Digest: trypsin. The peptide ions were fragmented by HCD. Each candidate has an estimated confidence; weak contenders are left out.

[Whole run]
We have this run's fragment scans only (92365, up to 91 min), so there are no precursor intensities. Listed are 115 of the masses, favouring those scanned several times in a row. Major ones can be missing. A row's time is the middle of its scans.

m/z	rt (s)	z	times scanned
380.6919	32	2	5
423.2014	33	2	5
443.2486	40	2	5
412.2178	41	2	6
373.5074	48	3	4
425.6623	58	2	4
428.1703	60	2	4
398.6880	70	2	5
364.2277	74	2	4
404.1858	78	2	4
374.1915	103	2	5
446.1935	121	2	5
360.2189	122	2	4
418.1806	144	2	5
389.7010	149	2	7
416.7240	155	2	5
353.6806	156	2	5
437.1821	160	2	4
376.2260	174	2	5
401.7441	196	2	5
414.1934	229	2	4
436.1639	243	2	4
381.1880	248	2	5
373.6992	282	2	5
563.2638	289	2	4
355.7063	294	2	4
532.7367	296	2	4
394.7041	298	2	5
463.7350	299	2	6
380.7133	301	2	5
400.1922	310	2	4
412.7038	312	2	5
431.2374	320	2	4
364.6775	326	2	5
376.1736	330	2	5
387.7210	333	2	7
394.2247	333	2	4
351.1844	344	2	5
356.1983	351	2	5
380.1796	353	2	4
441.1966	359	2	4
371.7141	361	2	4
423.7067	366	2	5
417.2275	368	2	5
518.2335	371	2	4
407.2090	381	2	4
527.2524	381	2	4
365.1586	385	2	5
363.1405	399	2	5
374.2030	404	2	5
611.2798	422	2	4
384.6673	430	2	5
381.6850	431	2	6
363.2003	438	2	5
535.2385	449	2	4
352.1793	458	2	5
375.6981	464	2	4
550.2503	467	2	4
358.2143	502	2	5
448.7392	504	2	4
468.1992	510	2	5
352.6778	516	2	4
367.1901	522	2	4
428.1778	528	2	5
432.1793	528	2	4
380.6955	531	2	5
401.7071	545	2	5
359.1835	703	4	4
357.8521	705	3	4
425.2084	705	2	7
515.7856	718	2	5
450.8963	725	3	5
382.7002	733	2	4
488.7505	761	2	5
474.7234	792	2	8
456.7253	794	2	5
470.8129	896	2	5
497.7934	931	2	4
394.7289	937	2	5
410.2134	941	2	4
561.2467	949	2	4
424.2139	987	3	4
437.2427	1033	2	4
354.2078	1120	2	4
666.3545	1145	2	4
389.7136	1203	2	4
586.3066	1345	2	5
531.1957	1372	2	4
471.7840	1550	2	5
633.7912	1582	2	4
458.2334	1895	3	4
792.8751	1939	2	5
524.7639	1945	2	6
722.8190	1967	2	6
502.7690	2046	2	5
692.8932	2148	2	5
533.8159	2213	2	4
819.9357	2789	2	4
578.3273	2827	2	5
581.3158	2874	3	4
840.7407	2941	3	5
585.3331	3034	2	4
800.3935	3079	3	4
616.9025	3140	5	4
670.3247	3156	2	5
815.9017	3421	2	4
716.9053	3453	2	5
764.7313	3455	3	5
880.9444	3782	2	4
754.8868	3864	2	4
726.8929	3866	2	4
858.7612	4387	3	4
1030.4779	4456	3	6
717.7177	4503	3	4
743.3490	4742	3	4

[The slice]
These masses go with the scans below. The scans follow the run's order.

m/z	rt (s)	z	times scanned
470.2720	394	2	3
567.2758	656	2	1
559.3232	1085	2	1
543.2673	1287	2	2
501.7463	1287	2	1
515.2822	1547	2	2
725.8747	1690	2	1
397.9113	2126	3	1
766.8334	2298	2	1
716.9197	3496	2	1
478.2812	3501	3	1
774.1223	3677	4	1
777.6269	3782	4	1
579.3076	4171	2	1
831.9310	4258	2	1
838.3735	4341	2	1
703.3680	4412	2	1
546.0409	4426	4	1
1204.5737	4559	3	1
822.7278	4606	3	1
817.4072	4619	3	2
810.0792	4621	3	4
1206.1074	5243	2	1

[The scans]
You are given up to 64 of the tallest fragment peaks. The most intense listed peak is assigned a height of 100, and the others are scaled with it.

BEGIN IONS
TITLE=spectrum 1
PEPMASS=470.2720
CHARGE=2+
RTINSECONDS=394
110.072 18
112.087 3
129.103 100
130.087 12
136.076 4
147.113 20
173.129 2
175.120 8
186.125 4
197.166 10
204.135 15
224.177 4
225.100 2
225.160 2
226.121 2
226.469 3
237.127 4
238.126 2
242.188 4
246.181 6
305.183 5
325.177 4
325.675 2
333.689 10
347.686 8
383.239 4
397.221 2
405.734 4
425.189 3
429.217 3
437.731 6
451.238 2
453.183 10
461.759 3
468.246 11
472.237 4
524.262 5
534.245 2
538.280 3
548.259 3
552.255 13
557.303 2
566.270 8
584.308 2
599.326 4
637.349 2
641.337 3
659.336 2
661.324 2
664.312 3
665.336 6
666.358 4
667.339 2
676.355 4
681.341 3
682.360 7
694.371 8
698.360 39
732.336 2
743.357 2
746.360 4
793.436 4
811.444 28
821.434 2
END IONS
Top candidate: KLGGNSHVK
Chance of being right: 99%
Competing matches: nothing close
Ion assignments:
y1	147.11
y2	246.18
y3	383.24
y5	584.31
y6	641.34
y7	698.36
y8	811.44
b2	242.19
b6	557.30
b7	694.37
b7^2	347.69
b8	793.44
b8^2	397.22
y1-H2O	129.10
y1-NH3	130.09
y7-NH3	681.34
b2-H2O	224.18
b2-NH3	225.16
b7-H2O	676.36
prec-NH3^2	461.76
immonium H	110.07

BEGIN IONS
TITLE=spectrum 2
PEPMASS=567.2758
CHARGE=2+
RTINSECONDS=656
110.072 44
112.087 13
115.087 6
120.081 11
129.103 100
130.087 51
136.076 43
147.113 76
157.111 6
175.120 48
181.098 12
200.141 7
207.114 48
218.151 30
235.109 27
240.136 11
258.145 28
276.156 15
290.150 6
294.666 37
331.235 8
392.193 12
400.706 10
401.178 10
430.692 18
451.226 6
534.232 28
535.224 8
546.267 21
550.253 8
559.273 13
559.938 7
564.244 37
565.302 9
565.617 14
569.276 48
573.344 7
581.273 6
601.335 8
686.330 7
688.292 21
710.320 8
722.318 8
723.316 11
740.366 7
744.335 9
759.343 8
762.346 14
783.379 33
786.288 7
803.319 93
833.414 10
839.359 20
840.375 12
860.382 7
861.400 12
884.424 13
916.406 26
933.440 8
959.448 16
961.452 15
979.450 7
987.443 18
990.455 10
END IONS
Top candidate: REDATDDLAK
Chance of being right: 99%
Competing matches: nothing close
Ion assignments:
y1	147.11
y2	218.15
y3	331.24
b3	401.18
b6	688.29
b7	803.32
b8	916.41
b9	987.44
y1-H2O	129.10
y1-NH3	130.09
y2-H2O	200.14
b7-NH3	786.29
a9	959.45
immonium R-NH3	112.09

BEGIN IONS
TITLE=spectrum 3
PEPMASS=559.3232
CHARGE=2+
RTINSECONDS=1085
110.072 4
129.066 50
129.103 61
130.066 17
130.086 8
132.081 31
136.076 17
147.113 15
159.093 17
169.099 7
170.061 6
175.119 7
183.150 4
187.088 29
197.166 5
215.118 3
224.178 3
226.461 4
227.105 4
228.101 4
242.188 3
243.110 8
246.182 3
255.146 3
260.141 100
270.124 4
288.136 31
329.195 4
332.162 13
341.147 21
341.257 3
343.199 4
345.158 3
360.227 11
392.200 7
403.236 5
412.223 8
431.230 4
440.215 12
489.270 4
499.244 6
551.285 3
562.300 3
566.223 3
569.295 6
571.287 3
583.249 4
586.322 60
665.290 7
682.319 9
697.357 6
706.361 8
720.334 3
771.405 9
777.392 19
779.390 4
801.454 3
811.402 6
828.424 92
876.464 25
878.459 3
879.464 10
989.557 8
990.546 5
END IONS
Top candidate: KLVAGSGIGGMK
Chance of being right: 90%
Competing matches: nothing close
Ion assignments:
y1	147.11
y4	392.20
y6	562.30
y8	706.36
y9	777.39
y10	876.46
y11	989.56
b2	242.19
b3	341.26
y1-H2O	129.10
y1-NH3	130.09
b2-H2O	224.18
Further peaks fit a co-eluting peptide: TWGGQPENVK [z=2] - y2 246.18, b2 288.14, b3 345.16, y3 360.23, y4 489.27, y5 586.32, y7 771.41, y8 828.42

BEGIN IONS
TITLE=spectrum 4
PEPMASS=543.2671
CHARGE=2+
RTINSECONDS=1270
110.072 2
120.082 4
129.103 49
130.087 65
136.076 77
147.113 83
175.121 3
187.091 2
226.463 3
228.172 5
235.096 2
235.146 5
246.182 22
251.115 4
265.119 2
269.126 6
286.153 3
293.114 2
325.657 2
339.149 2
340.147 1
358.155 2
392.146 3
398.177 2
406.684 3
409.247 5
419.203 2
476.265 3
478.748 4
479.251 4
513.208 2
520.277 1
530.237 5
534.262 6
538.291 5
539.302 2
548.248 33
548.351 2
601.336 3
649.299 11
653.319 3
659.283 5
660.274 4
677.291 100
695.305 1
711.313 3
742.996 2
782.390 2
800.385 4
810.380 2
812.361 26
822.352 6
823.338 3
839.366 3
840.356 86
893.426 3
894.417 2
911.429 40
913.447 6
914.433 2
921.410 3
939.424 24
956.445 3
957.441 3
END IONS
Top candidate: ERFDEYVK
Chance of being right: 99%
Competing matches: nothing close
Ion assignments:
y1	147.11
y2	246.18
y3	409.25
y4	538.29
y5	653.32
y6	800.39
y7^2	478.75
b2	286.15
b4	548.25
b5	677.29
b5^2	339.15
b6	840.36
b7	939.42
y1-H2O	129.10
y1-NH3	130.09
y2-H2O	228.17
y4-H2O	520.28
b2-NH3	269.13
b4-H2O	530.24
b5-H2O	659.28
b6-H2O	822.35
b7-H2O	921.41
a5	649.30
a6	812.36
a7	911.43
prec-H2O^2	534.26
int. EY-CO	265.12
int. EY	293.11
int. FDE	392.15
int. RFD	419.20
immonium F	120.08
immonium Y	136.08
y7^2+i	479.25

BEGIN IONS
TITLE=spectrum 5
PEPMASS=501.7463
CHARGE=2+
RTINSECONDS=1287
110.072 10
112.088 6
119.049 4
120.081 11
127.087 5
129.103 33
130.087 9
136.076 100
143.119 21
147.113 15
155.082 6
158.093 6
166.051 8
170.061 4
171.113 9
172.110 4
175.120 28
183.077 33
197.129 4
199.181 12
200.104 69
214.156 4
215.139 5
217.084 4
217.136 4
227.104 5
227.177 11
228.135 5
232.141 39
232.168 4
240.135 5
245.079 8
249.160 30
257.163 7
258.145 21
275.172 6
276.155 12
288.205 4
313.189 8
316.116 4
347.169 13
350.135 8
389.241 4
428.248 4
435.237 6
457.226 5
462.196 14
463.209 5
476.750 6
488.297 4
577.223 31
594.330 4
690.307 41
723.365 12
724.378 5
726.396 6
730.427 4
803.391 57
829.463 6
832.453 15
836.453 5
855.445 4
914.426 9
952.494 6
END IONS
Top candidate: AQLLDDDGR
Chance of being right: 99%
Competing matches: nothing close
Ion assignments:
y1	175.12
y2	232.14
y3	347.17
y4	462.20
y5	577.22
y6	690.31
y7	803.39
b2	200.10
b3	313.19
y1-NH3	158.09
y8-NH3	914.43
y8-H2O^2	457.23
b2-NH3	183.08
a2	172.11
int. LL-CO	199.18
int. LL	227.18
immonium R-NH3	112.09

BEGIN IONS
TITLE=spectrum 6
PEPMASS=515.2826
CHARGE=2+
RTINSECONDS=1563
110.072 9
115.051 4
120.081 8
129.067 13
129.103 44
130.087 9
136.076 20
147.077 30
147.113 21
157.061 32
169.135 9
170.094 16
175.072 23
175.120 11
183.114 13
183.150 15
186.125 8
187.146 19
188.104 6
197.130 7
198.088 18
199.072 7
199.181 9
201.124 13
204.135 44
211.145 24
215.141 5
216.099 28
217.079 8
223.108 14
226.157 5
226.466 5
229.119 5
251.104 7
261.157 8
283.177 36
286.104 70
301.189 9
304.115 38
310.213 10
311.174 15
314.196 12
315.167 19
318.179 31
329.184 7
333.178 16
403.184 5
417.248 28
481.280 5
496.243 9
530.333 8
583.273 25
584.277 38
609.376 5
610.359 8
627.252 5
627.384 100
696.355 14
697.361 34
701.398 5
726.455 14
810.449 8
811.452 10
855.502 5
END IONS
Top candidate: SSEVPLVGNK
Chance of being right: 99%
Competing matches: nothing close
Ion assignments:
y1	147.11
y2	261.16
y3	318.18
y4	417.25
y5	530.33
y6	627.38
y6^2	314.20
y7	726.46
y8	855.50
b2	175.07
b3	304.12
b4	403.18
y1-H2O	129.10
y1-NH3	130.09
y6-NH3	610.36
b2-H2O	157.06
b3-H2O	286.10
a2	147.08
int. VPL	310.21
int. PLVGN	481.28

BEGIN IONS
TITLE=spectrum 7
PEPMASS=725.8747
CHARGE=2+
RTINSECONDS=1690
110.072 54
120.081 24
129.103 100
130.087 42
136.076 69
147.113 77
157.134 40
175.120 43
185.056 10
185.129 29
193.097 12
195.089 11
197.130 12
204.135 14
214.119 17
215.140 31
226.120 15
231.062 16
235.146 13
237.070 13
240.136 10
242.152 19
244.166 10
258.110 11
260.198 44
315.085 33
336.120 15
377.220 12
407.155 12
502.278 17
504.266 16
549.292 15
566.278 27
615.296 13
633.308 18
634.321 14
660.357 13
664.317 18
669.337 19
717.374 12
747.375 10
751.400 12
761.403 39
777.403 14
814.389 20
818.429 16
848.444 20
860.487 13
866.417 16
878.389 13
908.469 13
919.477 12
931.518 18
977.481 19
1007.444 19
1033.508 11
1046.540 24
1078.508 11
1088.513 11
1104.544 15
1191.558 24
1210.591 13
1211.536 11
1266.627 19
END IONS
Top candidate: LAGYDAVKEEDLK
Chance of being right: 99%
Competing matches: nothing close
Ion assignments:
y1	147.11
y2	260.20
y4	504.27
y5	633.31
y6	761.40
y7	860.49
y8	931.52
y9	1046.54
y11	1266.63
y12^2	669.34
b2	185.13
b3	242.15
b11	1191.56
y1-H2O	129.10
y1-NH3	130.09
y5-H2O	615.30
a2	157.13
prec-NH3^2	717.37
int. GYD	336.12
int. AGYD	407.16
immonium Y	136.08

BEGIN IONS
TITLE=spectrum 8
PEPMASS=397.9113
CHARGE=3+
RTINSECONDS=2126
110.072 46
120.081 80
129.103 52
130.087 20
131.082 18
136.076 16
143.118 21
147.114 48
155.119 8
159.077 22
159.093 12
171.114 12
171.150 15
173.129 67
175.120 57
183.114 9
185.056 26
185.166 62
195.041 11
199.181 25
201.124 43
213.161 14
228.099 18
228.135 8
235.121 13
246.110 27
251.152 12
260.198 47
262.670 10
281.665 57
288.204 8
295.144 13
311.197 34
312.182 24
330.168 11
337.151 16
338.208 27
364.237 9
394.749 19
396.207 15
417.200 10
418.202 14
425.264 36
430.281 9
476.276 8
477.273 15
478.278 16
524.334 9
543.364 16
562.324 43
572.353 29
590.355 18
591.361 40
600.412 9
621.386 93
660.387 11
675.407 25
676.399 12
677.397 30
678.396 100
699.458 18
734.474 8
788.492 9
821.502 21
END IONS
Top candidate: VLSASLPHVLR
Chance of being right: 98%
Competing matches: nothing close
Ion assignments:
y1	175.12
y2	288.20
y4	524.33
y4^2	262.67
y5	621.39
y5^2	311.20
y6	734.47
y7	821.50
b2	213.16
a2	185.17
int. SAS-H2O	228.10
int. SAS	246.11
immonium H	110.07

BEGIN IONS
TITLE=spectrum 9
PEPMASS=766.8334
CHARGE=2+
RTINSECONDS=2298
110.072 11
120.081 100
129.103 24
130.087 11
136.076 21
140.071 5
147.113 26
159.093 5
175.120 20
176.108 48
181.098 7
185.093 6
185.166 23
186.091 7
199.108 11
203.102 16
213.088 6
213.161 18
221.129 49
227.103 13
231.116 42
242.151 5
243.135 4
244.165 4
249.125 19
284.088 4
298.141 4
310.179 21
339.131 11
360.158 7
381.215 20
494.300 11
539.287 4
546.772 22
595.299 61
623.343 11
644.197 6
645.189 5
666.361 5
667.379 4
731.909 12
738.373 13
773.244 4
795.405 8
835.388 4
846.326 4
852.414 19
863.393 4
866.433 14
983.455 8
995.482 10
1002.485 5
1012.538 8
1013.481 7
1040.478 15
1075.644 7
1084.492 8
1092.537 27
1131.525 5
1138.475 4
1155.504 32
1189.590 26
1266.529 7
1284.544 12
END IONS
Top candidate: FTEN[+0.9840]GMNDELAYK
Chance of being right: 99%
Competing matches: nothing close
Ion assignments:
y1	147.11
y2	310.18
y3	381.22
y4	494.30
y5	623.34
y6	738.37
y7	852.41
y8	983.46
y9	1040.48
y10	1155.50
y11	1284.54
b2	249.13
y1-H2O	129.10
y1-NH3	130.09
y7-NH3	835.39
y10-NH3	1138.48
y11-H2O	1266.53
b2-H2O	231.12
b3-H2O	360.16
a2	221.13
int. EL	243.14
immonium F	120.08
immonium Y	136.08

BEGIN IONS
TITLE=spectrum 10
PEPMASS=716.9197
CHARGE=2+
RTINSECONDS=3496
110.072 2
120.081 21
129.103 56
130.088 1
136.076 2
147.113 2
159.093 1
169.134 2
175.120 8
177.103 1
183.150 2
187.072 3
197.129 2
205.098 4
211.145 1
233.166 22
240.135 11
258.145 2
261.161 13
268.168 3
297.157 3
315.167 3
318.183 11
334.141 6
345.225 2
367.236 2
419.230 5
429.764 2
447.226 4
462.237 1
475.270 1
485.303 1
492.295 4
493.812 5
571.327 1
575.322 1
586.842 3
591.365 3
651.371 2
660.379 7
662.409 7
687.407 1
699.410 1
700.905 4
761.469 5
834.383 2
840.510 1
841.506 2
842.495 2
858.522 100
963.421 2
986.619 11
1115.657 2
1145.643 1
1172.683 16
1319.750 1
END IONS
Top candidate: LFGEKPVAVFGIR
Chance of being right: 99%
Competing matches: nothing close
Ion assignments:
y1	175.12
y3	345.23
y4	492.30
y5	591.37
y7	761.47
y8	858.52
y8^2	429.76
y9	986.62
y9^2	493.81
y10	1115.66
y11	1172.68
y11^2	586.84
y12	1319.75
y12^2	660.38
b2	261.16
b3	318.18
b4	447.23
b5	575.32
b11	1145.64
y4-NH3	475.27
y9-NH3^2	485.30
y12-H2O^2	651.37
a2	233.17
a4	419.23
int. PV-CO	169.13
int. FG-CO	177.10
int. GE	187.07
int. PV	197.13
int. FG	205.10
int. EK-H2O	240.14
int. EK	258.15
int. PVA	268.17
int. GEK-H2O	297.16
int. GEK	315.17
int. FGE	334.14
int. PVAV	367.24
int. FGEK	462.24
int. PVAVFG	571.33
immonium F	120.08

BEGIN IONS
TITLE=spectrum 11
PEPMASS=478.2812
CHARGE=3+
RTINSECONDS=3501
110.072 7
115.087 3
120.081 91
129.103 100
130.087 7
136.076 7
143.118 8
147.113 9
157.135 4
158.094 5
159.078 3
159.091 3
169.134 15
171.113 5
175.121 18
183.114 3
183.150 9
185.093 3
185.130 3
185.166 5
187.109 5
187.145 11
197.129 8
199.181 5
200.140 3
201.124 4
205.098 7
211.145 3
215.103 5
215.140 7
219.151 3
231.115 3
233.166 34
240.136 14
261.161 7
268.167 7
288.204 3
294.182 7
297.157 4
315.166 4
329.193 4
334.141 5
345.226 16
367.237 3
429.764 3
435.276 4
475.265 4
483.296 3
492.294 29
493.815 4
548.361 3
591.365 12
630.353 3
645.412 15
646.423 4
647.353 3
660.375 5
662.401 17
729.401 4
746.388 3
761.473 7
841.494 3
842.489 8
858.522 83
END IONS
The same neutral mass as scan 10, in a different charge state and at about the same time. Shared peaks include scan 10's y3, y4, y5, y7, y8, y8^2, y9^2 and y12^2.
Top candidate: LFGEKPVAVFGIR
Chance of being right: 99%
Competing matches: nothing close
Ion assignments:
y1	175.12
y2	288.20
y3	345.23
y4	492.29
y5	591.37
y6	662.40
y7	761.47
y8	858.52
y8^2	429.76
y9^2	493.82
y12^2	660.38
b2	261.16
b8	842.49
y1-NH3	158.09
y4-NH3	475.27
y8-NH3	841.49
a2	233.17
int. VA-CO	143.12
int. PV-CO	169.13
int. VA	171.11
int. PV	197.13
int. FG	205.10
int. PVA	268.17
int. GEK-H2O	297.16
int. GEK	315.17
int. FGE	334.14
int. PVAV	367.24
immonium F	120.08

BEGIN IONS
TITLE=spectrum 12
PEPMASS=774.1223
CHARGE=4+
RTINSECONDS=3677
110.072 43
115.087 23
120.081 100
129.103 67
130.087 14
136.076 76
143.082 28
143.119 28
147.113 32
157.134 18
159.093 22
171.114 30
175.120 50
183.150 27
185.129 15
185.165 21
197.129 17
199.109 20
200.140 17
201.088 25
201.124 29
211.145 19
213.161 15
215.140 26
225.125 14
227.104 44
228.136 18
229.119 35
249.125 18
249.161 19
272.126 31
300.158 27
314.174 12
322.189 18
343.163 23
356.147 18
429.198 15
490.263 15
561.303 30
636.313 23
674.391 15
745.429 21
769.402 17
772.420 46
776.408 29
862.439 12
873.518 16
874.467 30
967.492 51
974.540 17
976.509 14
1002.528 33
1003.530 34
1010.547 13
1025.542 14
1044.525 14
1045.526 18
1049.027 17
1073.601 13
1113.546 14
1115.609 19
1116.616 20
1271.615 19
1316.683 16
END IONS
Top candidate: AAEALADPEEYPNLFEHWQIAHSVEAR
Chance of being right: 90%
Competing matches: nothing close
Ion assignments:
y1	175.12
y5	561.30
y7	769.40
y9	1010.55
y16^2	967.49
y17^2	1049.03
y18^2	1113.55
b2	143.08
b3	272.13
b4	343.16
a2	115.09
int. LAD	300.16
int. EAL	314.17
int. IAH	322.19
int. PEE	356.15
immonium H	110.07
immonium F	120.08
immonium Y	136.08
immonium W	159.09

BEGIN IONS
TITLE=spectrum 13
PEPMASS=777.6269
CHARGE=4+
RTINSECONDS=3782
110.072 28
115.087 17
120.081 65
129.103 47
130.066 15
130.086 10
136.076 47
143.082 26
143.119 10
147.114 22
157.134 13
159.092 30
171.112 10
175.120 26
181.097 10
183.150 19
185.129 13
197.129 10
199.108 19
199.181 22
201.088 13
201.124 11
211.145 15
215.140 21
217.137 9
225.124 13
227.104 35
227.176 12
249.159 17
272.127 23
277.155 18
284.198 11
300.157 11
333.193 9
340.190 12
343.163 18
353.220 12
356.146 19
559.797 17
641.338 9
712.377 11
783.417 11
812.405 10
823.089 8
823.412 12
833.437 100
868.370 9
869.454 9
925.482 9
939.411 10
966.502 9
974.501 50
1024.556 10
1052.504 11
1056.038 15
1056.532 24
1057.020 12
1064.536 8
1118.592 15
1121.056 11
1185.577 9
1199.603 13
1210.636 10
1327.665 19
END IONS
Top candidate: AAEALADPEEYPNLFEHWQIAHSVE[+14.0157]AR
Chance of being right: 35%
Competing matches: nothing close
Ion assignments:
y1	175.12
y6	712.38
y7	783.42
y9	1024.56
y10	1210.64
y13^2	812.41
y16^2	974.50
y17^2	1056.04
b2	143.08
b3	272.13
b4	343.16
a2	115.09
int. LAD	300.16
int. PEE	356.15
immonium H	110.07
immonium F	120.08
immonium Y	136.08
immonium W	159.09
y17^2+i	1056.53

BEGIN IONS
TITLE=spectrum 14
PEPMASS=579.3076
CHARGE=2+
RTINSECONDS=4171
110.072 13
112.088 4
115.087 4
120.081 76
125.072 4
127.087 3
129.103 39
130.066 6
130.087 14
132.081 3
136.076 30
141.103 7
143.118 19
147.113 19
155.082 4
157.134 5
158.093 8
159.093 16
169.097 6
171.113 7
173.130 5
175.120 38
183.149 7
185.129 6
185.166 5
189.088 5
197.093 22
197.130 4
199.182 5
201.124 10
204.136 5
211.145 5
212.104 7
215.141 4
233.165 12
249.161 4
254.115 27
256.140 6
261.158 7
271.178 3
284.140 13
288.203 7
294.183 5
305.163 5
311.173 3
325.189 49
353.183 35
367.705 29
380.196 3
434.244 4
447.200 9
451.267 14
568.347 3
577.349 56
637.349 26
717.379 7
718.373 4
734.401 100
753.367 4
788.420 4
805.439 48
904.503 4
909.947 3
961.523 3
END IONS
Top candidate: VN[-17.0265]GVAPWYIR
Chance of being right: 75%
Competing matches: nothing close
Ion assignments:
y1	175.12
y2	288.20
y3	451.27
y4	637.35
y5	734.40
y5^2	367.71
y6	805.44
y7	904.50
y8	961.52
b2	197.09
b3	254.12
b4	353.18
y1-NH3	158.09
y2-NH3	271.18
y3-NH3	434.24
y5-NH3	717.38
y6-NH3	788.42
a2	169.10
a4	325.19
int. VA-CO	143.12
int. VA	171.11
int. PW	284.14
immonium R-NH3	112.09
immonium Y	136.08
immonium W	159.09

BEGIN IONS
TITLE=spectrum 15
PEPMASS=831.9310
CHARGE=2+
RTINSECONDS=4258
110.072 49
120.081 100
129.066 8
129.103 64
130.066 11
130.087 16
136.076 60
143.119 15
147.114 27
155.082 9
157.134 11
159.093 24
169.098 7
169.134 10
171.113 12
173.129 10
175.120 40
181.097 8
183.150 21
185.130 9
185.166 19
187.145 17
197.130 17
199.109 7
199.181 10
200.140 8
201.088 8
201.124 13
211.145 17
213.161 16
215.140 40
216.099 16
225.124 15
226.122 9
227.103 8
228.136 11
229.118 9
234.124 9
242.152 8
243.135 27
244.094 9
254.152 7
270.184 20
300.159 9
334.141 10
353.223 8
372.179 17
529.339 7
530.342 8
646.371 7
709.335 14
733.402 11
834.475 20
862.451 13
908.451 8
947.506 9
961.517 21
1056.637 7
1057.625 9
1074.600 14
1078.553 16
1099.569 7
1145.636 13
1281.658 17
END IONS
Top candidate: ESLGMAIVESPLFGGR
Chance of being right: 70%
Competing matches: ELSGMAIVESPLFGGR - 15%
Two adjacent residues could be the other way round.
Ion assignments (top candidate):
y1	175.12
y6	646.37
y7	733.40
y8	862.45
y9	961.52
y10	1074.60
y11	1145.64
immonium F	120.08

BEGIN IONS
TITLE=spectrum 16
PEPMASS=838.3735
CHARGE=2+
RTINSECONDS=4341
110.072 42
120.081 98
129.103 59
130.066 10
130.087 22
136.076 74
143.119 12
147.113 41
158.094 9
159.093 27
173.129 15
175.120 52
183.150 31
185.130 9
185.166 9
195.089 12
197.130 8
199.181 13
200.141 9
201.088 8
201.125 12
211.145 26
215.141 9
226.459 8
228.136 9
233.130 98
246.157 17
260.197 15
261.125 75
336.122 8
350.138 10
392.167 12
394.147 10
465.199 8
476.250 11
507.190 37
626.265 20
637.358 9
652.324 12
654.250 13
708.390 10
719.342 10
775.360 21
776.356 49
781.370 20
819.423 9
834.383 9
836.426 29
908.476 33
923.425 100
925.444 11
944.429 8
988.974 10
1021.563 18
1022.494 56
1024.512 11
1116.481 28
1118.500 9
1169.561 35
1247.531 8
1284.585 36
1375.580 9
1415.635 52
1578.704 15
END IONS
Top candidate: PYMDFVFGNETEAR
Chance of being right: 99%
Competing matches: nothing close
Ion assignments:
y1	175.12
y2	246.16
y4	476.25
y6	719.34
y7	776.36
y8	923.43
y9	1022.49
y10	1169.56
y11	1284.59
y12	1415.64
y13	1578.70
b2	261.13
b3	392.17
b4	507.19
b5	654.25
y1-NH3	158.09
a2	233.13
a5	626.27
int. EA	201.09
int. MDF	394.15
immonium F	120.08
immonium Y	136.08

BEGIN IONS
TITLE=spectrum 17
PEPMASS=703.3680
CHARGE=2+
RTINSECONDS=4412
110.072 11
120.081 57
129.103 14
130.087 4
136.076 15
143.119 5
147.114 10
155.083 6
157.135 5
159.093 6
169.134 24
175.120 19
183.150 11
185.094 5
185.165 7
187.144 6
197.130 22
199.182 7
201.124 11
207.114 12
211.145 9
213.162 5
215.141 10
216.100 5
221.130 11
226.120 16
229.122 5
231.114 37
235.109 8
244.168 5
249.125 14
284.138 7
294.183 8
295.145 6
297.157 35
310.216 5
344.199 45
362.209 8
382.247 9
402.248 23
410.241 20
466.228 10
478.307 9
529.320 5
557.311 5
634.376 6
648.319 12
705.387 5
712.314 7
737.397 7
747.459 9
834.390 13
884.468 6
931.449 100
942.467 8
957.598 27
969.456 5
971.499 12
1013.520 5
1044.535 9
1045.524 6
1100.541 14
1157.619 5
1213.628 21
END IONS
Top candidate: FTLLPWMDGVAR
Chance of being right: 99%
Competing matches: nothing close
Ion assignments:
y1	175.12
y4	402.25
y6	648.32
y7	834.39
y8	931.45
y8^2	466.23
y9	1044.54
y10	1157.62
b2	249.13
b3	362.21
b2-H2O	231.11
b3-H2O	344.20
a2	221.13
int. LP-CO	183.15
int. TL-CO	187.14
int. TL-H2O	197.13
int. LP	211.15
int. TL	215.14
immonium F	120.08
immonium W	159.09

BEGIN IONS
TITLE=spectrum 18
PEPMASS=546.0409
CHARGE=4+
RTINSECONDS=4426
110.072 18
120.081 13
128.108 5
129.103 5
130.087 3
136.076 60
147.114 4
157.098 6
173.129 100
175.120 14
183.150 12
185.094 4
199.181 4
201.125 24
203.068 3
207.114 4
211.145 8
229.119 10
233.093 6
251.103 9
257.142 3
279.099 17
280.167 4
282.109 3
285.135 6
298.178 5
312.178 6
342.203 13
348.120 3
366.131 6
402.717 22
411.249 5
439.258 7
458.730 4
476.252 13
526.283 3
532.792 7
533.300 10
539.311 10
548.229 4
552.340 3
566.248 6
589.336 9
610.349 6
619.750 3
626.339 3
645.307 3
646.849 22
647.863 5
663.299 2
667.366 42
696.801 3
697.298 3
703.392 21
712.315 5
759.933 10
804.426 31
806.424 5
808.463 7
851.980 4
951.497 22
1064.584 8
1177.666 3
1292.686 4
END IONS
Top candidate: SIYDSPLLDLLFHGAQVHR
Chance of being right: 50%
Competing matches: SIYDSPLLDLIFHGAQVHR - 50%
Leucine and isoleucine cannot be told apart here.
Ion assignments (top candidate):
y1	175.12
y2	312.18
y3	411.25
y4	539.31
y5	610.35
y6	667.37
y7	804.43
y7^2	402.72
y8	951.50
y8^2	476.25
y9	1064.58
y9^2	532.79
y10	1177.67
y10^2	589.34
y11	1292.69
y11^2	646.85
y12^2	703.39
y13^2	759.93
y14^2	808.46
y15^2	851.98
b2	201.13
b5	566.25
b6	663.30
a2	173.13
int. SP-CO	157.10
int. PL-CO	183.15
int. SP	185.09
int. DS	203.07
int. PL	211.15
int. LD	229.12
int. YD-CO	251.10
int. FH-CO	257.14
int. YD	279.10
int. SPL-H2O	280.17
int. FH	285.14
int. SPL	298.18
int. LLD	342.20
int. YDS-H2O	348.12
int. YDS	366.13
int. PLLD	439.26
int. PLLDL	552.34
immonium H	110.07
immonium F	120.08
immonium Y	136.08

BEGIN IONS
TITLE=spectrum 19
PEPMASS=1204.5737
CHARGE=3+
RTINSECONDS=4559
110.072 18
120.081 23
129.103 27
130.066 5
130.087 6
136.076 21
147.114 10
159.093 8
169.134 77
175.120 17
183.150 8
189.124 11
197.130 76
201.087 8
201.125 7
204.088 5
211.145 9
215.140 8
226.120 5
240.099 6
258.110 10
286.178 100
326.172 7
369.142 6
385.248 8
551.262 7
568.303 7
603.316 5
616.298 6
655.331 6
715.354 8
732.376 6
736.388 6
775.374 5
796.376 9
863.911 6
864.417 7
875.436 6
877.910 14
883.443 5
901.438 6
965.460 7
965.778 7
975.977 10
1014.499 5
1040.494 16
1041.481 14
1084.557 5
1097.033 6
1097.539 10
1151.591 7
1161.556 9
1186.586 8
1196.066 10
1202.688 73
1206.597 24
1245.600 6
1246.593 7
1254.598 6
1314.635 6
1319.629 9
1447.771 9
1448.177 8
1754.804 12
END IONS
Top candidate: KLSGDDVGELHYNYYPVELESVEQEMAEVPVA selected as M+2
Chance of being right: 98%
Competing matches: nothing close
Ion assignments:
y2	189.12
y3	286.18
y4	385.25
y25^2	1448.18
b6	616.30
b7	715.35
b9	901.44
b10	1014.50
b11	1151.59
b12	1314.64
b14^2	796.38
b15	1754.80
b15^2	877.91
b17^2	975.98
b18^2	1040.49
b19^2	1097.03
b20^2	1161.56
b22^2	1254.60
b21-H2O^2	1196.07
b22-H2O^2	1245.60
int. PVE	326.17
int. PVELE	568.30
int. PVELES	655.33
immonium H	110.07
immonium Y	136.08
b19^2+i	1097.54

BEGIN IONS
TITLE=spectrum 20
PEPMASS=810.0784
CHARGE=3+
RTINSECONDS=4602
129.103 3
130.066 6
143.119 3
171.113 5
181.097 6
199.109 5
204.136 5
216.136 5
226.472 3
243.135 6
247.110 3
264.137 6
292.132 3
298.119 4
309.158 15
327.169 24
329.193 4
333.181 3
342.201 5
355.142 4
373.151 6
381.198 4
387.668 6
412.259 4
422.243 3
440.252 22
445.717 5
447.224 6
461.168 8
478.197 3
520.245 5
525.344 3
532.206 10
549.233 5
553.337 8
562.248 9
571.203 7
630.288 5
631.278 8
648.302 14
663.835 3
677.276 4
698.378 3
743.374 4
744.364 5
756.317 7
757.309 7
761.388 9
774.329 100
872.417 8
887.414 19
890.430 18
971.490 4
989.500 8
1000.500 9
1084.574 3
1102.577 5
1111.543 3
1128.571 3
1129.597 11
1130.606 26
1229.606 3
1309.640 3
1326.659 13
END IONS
Top candidate: QYADAVIEVLPTQLIPDDNEGK
Chance of being right: 99%
Competing matches: nothing close
Ion assignments:
y2	204.14
y3	333.18
y4	447.22
y5	562.25
y6	677.28
y7	774.33
y7^2	387.67
y8	887.41
y9	1000.50
y11	1229.61
y12	1326.66
y12^2	663.84
b2	292.13
b4	478.20
b5	549.23
b6	648.30
b7	761.39
b8	890.43
b9	989.50
b10	1102.58
y1-H2O	129.10
y7-H2O	756.32
y7-NH3	757.31
y12-NH3	1309.64
b4-NH3	461.17
b5-NH3	532.21
b6-H2O	630.29
b6-NH3	631.28
b7-H2O	743.37
b7-NH3	744.36
b8-H2O	872.42
b9-H2O	971.49
b10-H2O	1084.57
a2	264.14
int. AV-CO	143.12
int. AV	171.11
int. PT-H2O	181.10
int. PT	199.11
int. IE	243.14
int. PTQ-H2O	309.16
int. PTQ	327.17
int. LPTQ	440.25
int. PTQLI	553.34
int. PDDNE	571.20

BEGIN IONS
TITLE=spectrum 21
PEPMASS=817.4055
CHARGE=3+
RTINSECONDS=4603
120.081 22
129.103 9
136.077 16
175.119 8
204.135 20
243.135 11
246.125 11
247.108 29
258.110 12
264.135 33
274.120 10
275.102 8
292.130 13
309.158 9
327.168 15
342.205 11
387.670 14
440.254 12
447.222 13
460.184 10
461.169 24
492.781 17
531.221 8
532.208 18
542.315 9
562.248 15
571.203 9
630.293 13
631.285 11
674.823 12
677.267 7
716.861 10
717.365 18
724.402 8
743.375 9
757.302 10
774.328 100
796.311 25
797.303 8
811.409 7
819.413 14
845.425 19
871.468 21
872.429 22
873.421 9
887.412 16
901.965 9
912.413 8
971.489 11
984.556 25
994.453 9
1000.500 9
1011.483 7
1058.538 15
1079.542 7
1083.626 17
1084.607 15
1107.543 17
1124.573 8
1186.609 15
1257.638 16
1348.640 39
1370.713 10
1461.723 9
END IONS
Top candidate: none found

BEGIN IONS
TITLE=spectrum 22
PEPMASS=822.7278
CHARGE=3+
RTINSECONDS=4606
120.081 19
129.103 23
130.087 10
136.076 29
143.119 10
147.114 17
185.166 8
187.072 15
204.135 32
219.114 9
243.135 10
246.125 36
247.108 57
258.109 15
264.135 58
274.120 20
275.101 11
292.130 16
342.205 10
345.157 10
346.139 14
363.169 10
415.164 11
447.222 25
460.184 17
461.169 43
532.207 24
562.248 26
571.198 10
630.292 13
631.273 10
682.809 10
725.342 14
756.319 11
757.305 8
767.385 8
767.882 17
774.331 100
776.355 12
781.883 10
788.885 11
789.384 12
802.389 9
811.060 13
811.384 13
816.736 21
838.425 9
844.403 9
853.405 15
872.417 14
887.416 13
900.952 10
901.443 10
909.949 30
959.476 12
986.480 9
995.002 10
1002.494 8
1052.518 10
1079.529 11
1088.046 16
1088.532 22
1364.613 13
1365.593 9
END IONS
Top candidate: none found

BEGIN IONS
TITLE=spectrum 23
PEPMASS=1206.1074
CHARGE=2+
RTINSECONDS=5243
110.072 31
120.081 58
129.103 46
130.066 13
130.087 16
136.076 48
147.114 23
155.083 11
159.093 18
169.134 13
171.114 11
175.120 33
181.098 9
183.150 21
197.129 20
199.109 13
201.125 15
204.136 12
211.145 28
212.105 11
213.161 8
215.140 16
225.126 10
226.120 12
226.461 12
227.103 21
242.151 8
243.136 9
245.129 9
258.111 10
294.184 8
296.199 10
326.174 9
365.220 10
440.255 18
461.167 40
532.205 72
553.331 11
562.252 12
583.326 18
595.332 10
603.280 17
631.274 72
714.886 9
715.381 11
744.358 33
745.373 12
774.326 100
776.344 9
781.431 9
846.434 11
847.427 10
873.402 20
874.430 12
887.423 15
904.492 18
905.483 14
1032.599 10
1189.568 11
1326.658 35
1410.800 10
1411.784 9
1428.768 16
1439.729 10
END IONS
Relative to scan 20, the neutral mass is about 17.01 Da lighter. The peaks in common include scan 20's y2, y5, y7, y8 and y12. Shifted by that mass: scan 20's b6 to 631.27, b7 to 744.36, b8 to 873.40.
Top candidate: [-17.0265]-QYADAVIEVLPTQLIPDDNEGK
Chance of being right: 99%
Competing matches: nothing close
Ion assignments:
y1	147.11
y2	204.14
y5	562.25
y7	774.33
y8	887.42
y12	1326.66
y13	1439.73
b4	461.17
b5	532.21
b6	631.27
b7	744.36
b8	873.40
y1-H2O	129.10
y1-NH3	130.09
a6	603.28
int. AV	171.11
int. PT-H2O	181.10
int. LP-CO	183.15
int. PT	199.11
int. LP	211.15
int. VI	213.16
int. IE-CO	215.14
int. IE-H2O	225.13
int. QL	242.15
int. IE	243.14
int. ADA	258.11
int. IPD	326.17
int. LPTQ	440.26
immonium Y	136.08

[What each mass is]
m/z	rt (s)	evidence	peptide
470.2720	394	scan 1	KLGGNSHVK
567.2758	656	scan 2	REDATDDLAK
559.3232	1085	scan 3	KLVAGSGIGGMK
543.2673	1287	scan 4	ERFDEYVK
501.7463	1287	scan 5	AQLLDDDGR
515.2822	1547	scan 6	SSEVPLVGNK
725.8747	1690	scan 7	LAGYDAVKEEDLK
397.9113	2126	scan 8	VLSASLPHVLR
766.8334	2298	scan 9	FTEN[+0.9840]GMNDELAYK
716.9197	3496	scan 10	LFGEKPVAVFGIR
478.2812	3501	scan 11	LFGEKPVAVFGIR
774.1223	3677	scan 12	AAEALADPEEYPNLFEHWQIAHSVEAR
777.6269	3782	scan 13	AAEALADPEEYPNLFEHWQIAHSVE[+14.0157]AR (only a guess)
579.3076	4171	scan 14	VN[-17.0265]GVAPWYIR (uncertain)
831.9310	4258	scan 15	ESLGMAIVESPLFGGR (uncertain)
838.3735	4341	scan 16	PYMDFVFGNETEAR
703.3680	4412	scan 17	FTLLPWMDGVAR
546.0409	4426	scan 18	SIYDSPLLDLLFHGAQVHR (I or L uncertain)
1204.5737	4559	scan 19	KLSGDDVGELHYNYYPVELESVEQEMAEVPVA selected as M+2
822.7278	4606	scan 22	unknown
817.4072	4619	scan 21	unknown
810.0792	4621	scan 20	QYADAVIEVLPTQLIPDDNEGK
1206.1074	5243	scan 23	[-17.0265]-QYADAVIEVLPTQLIPDDNEGK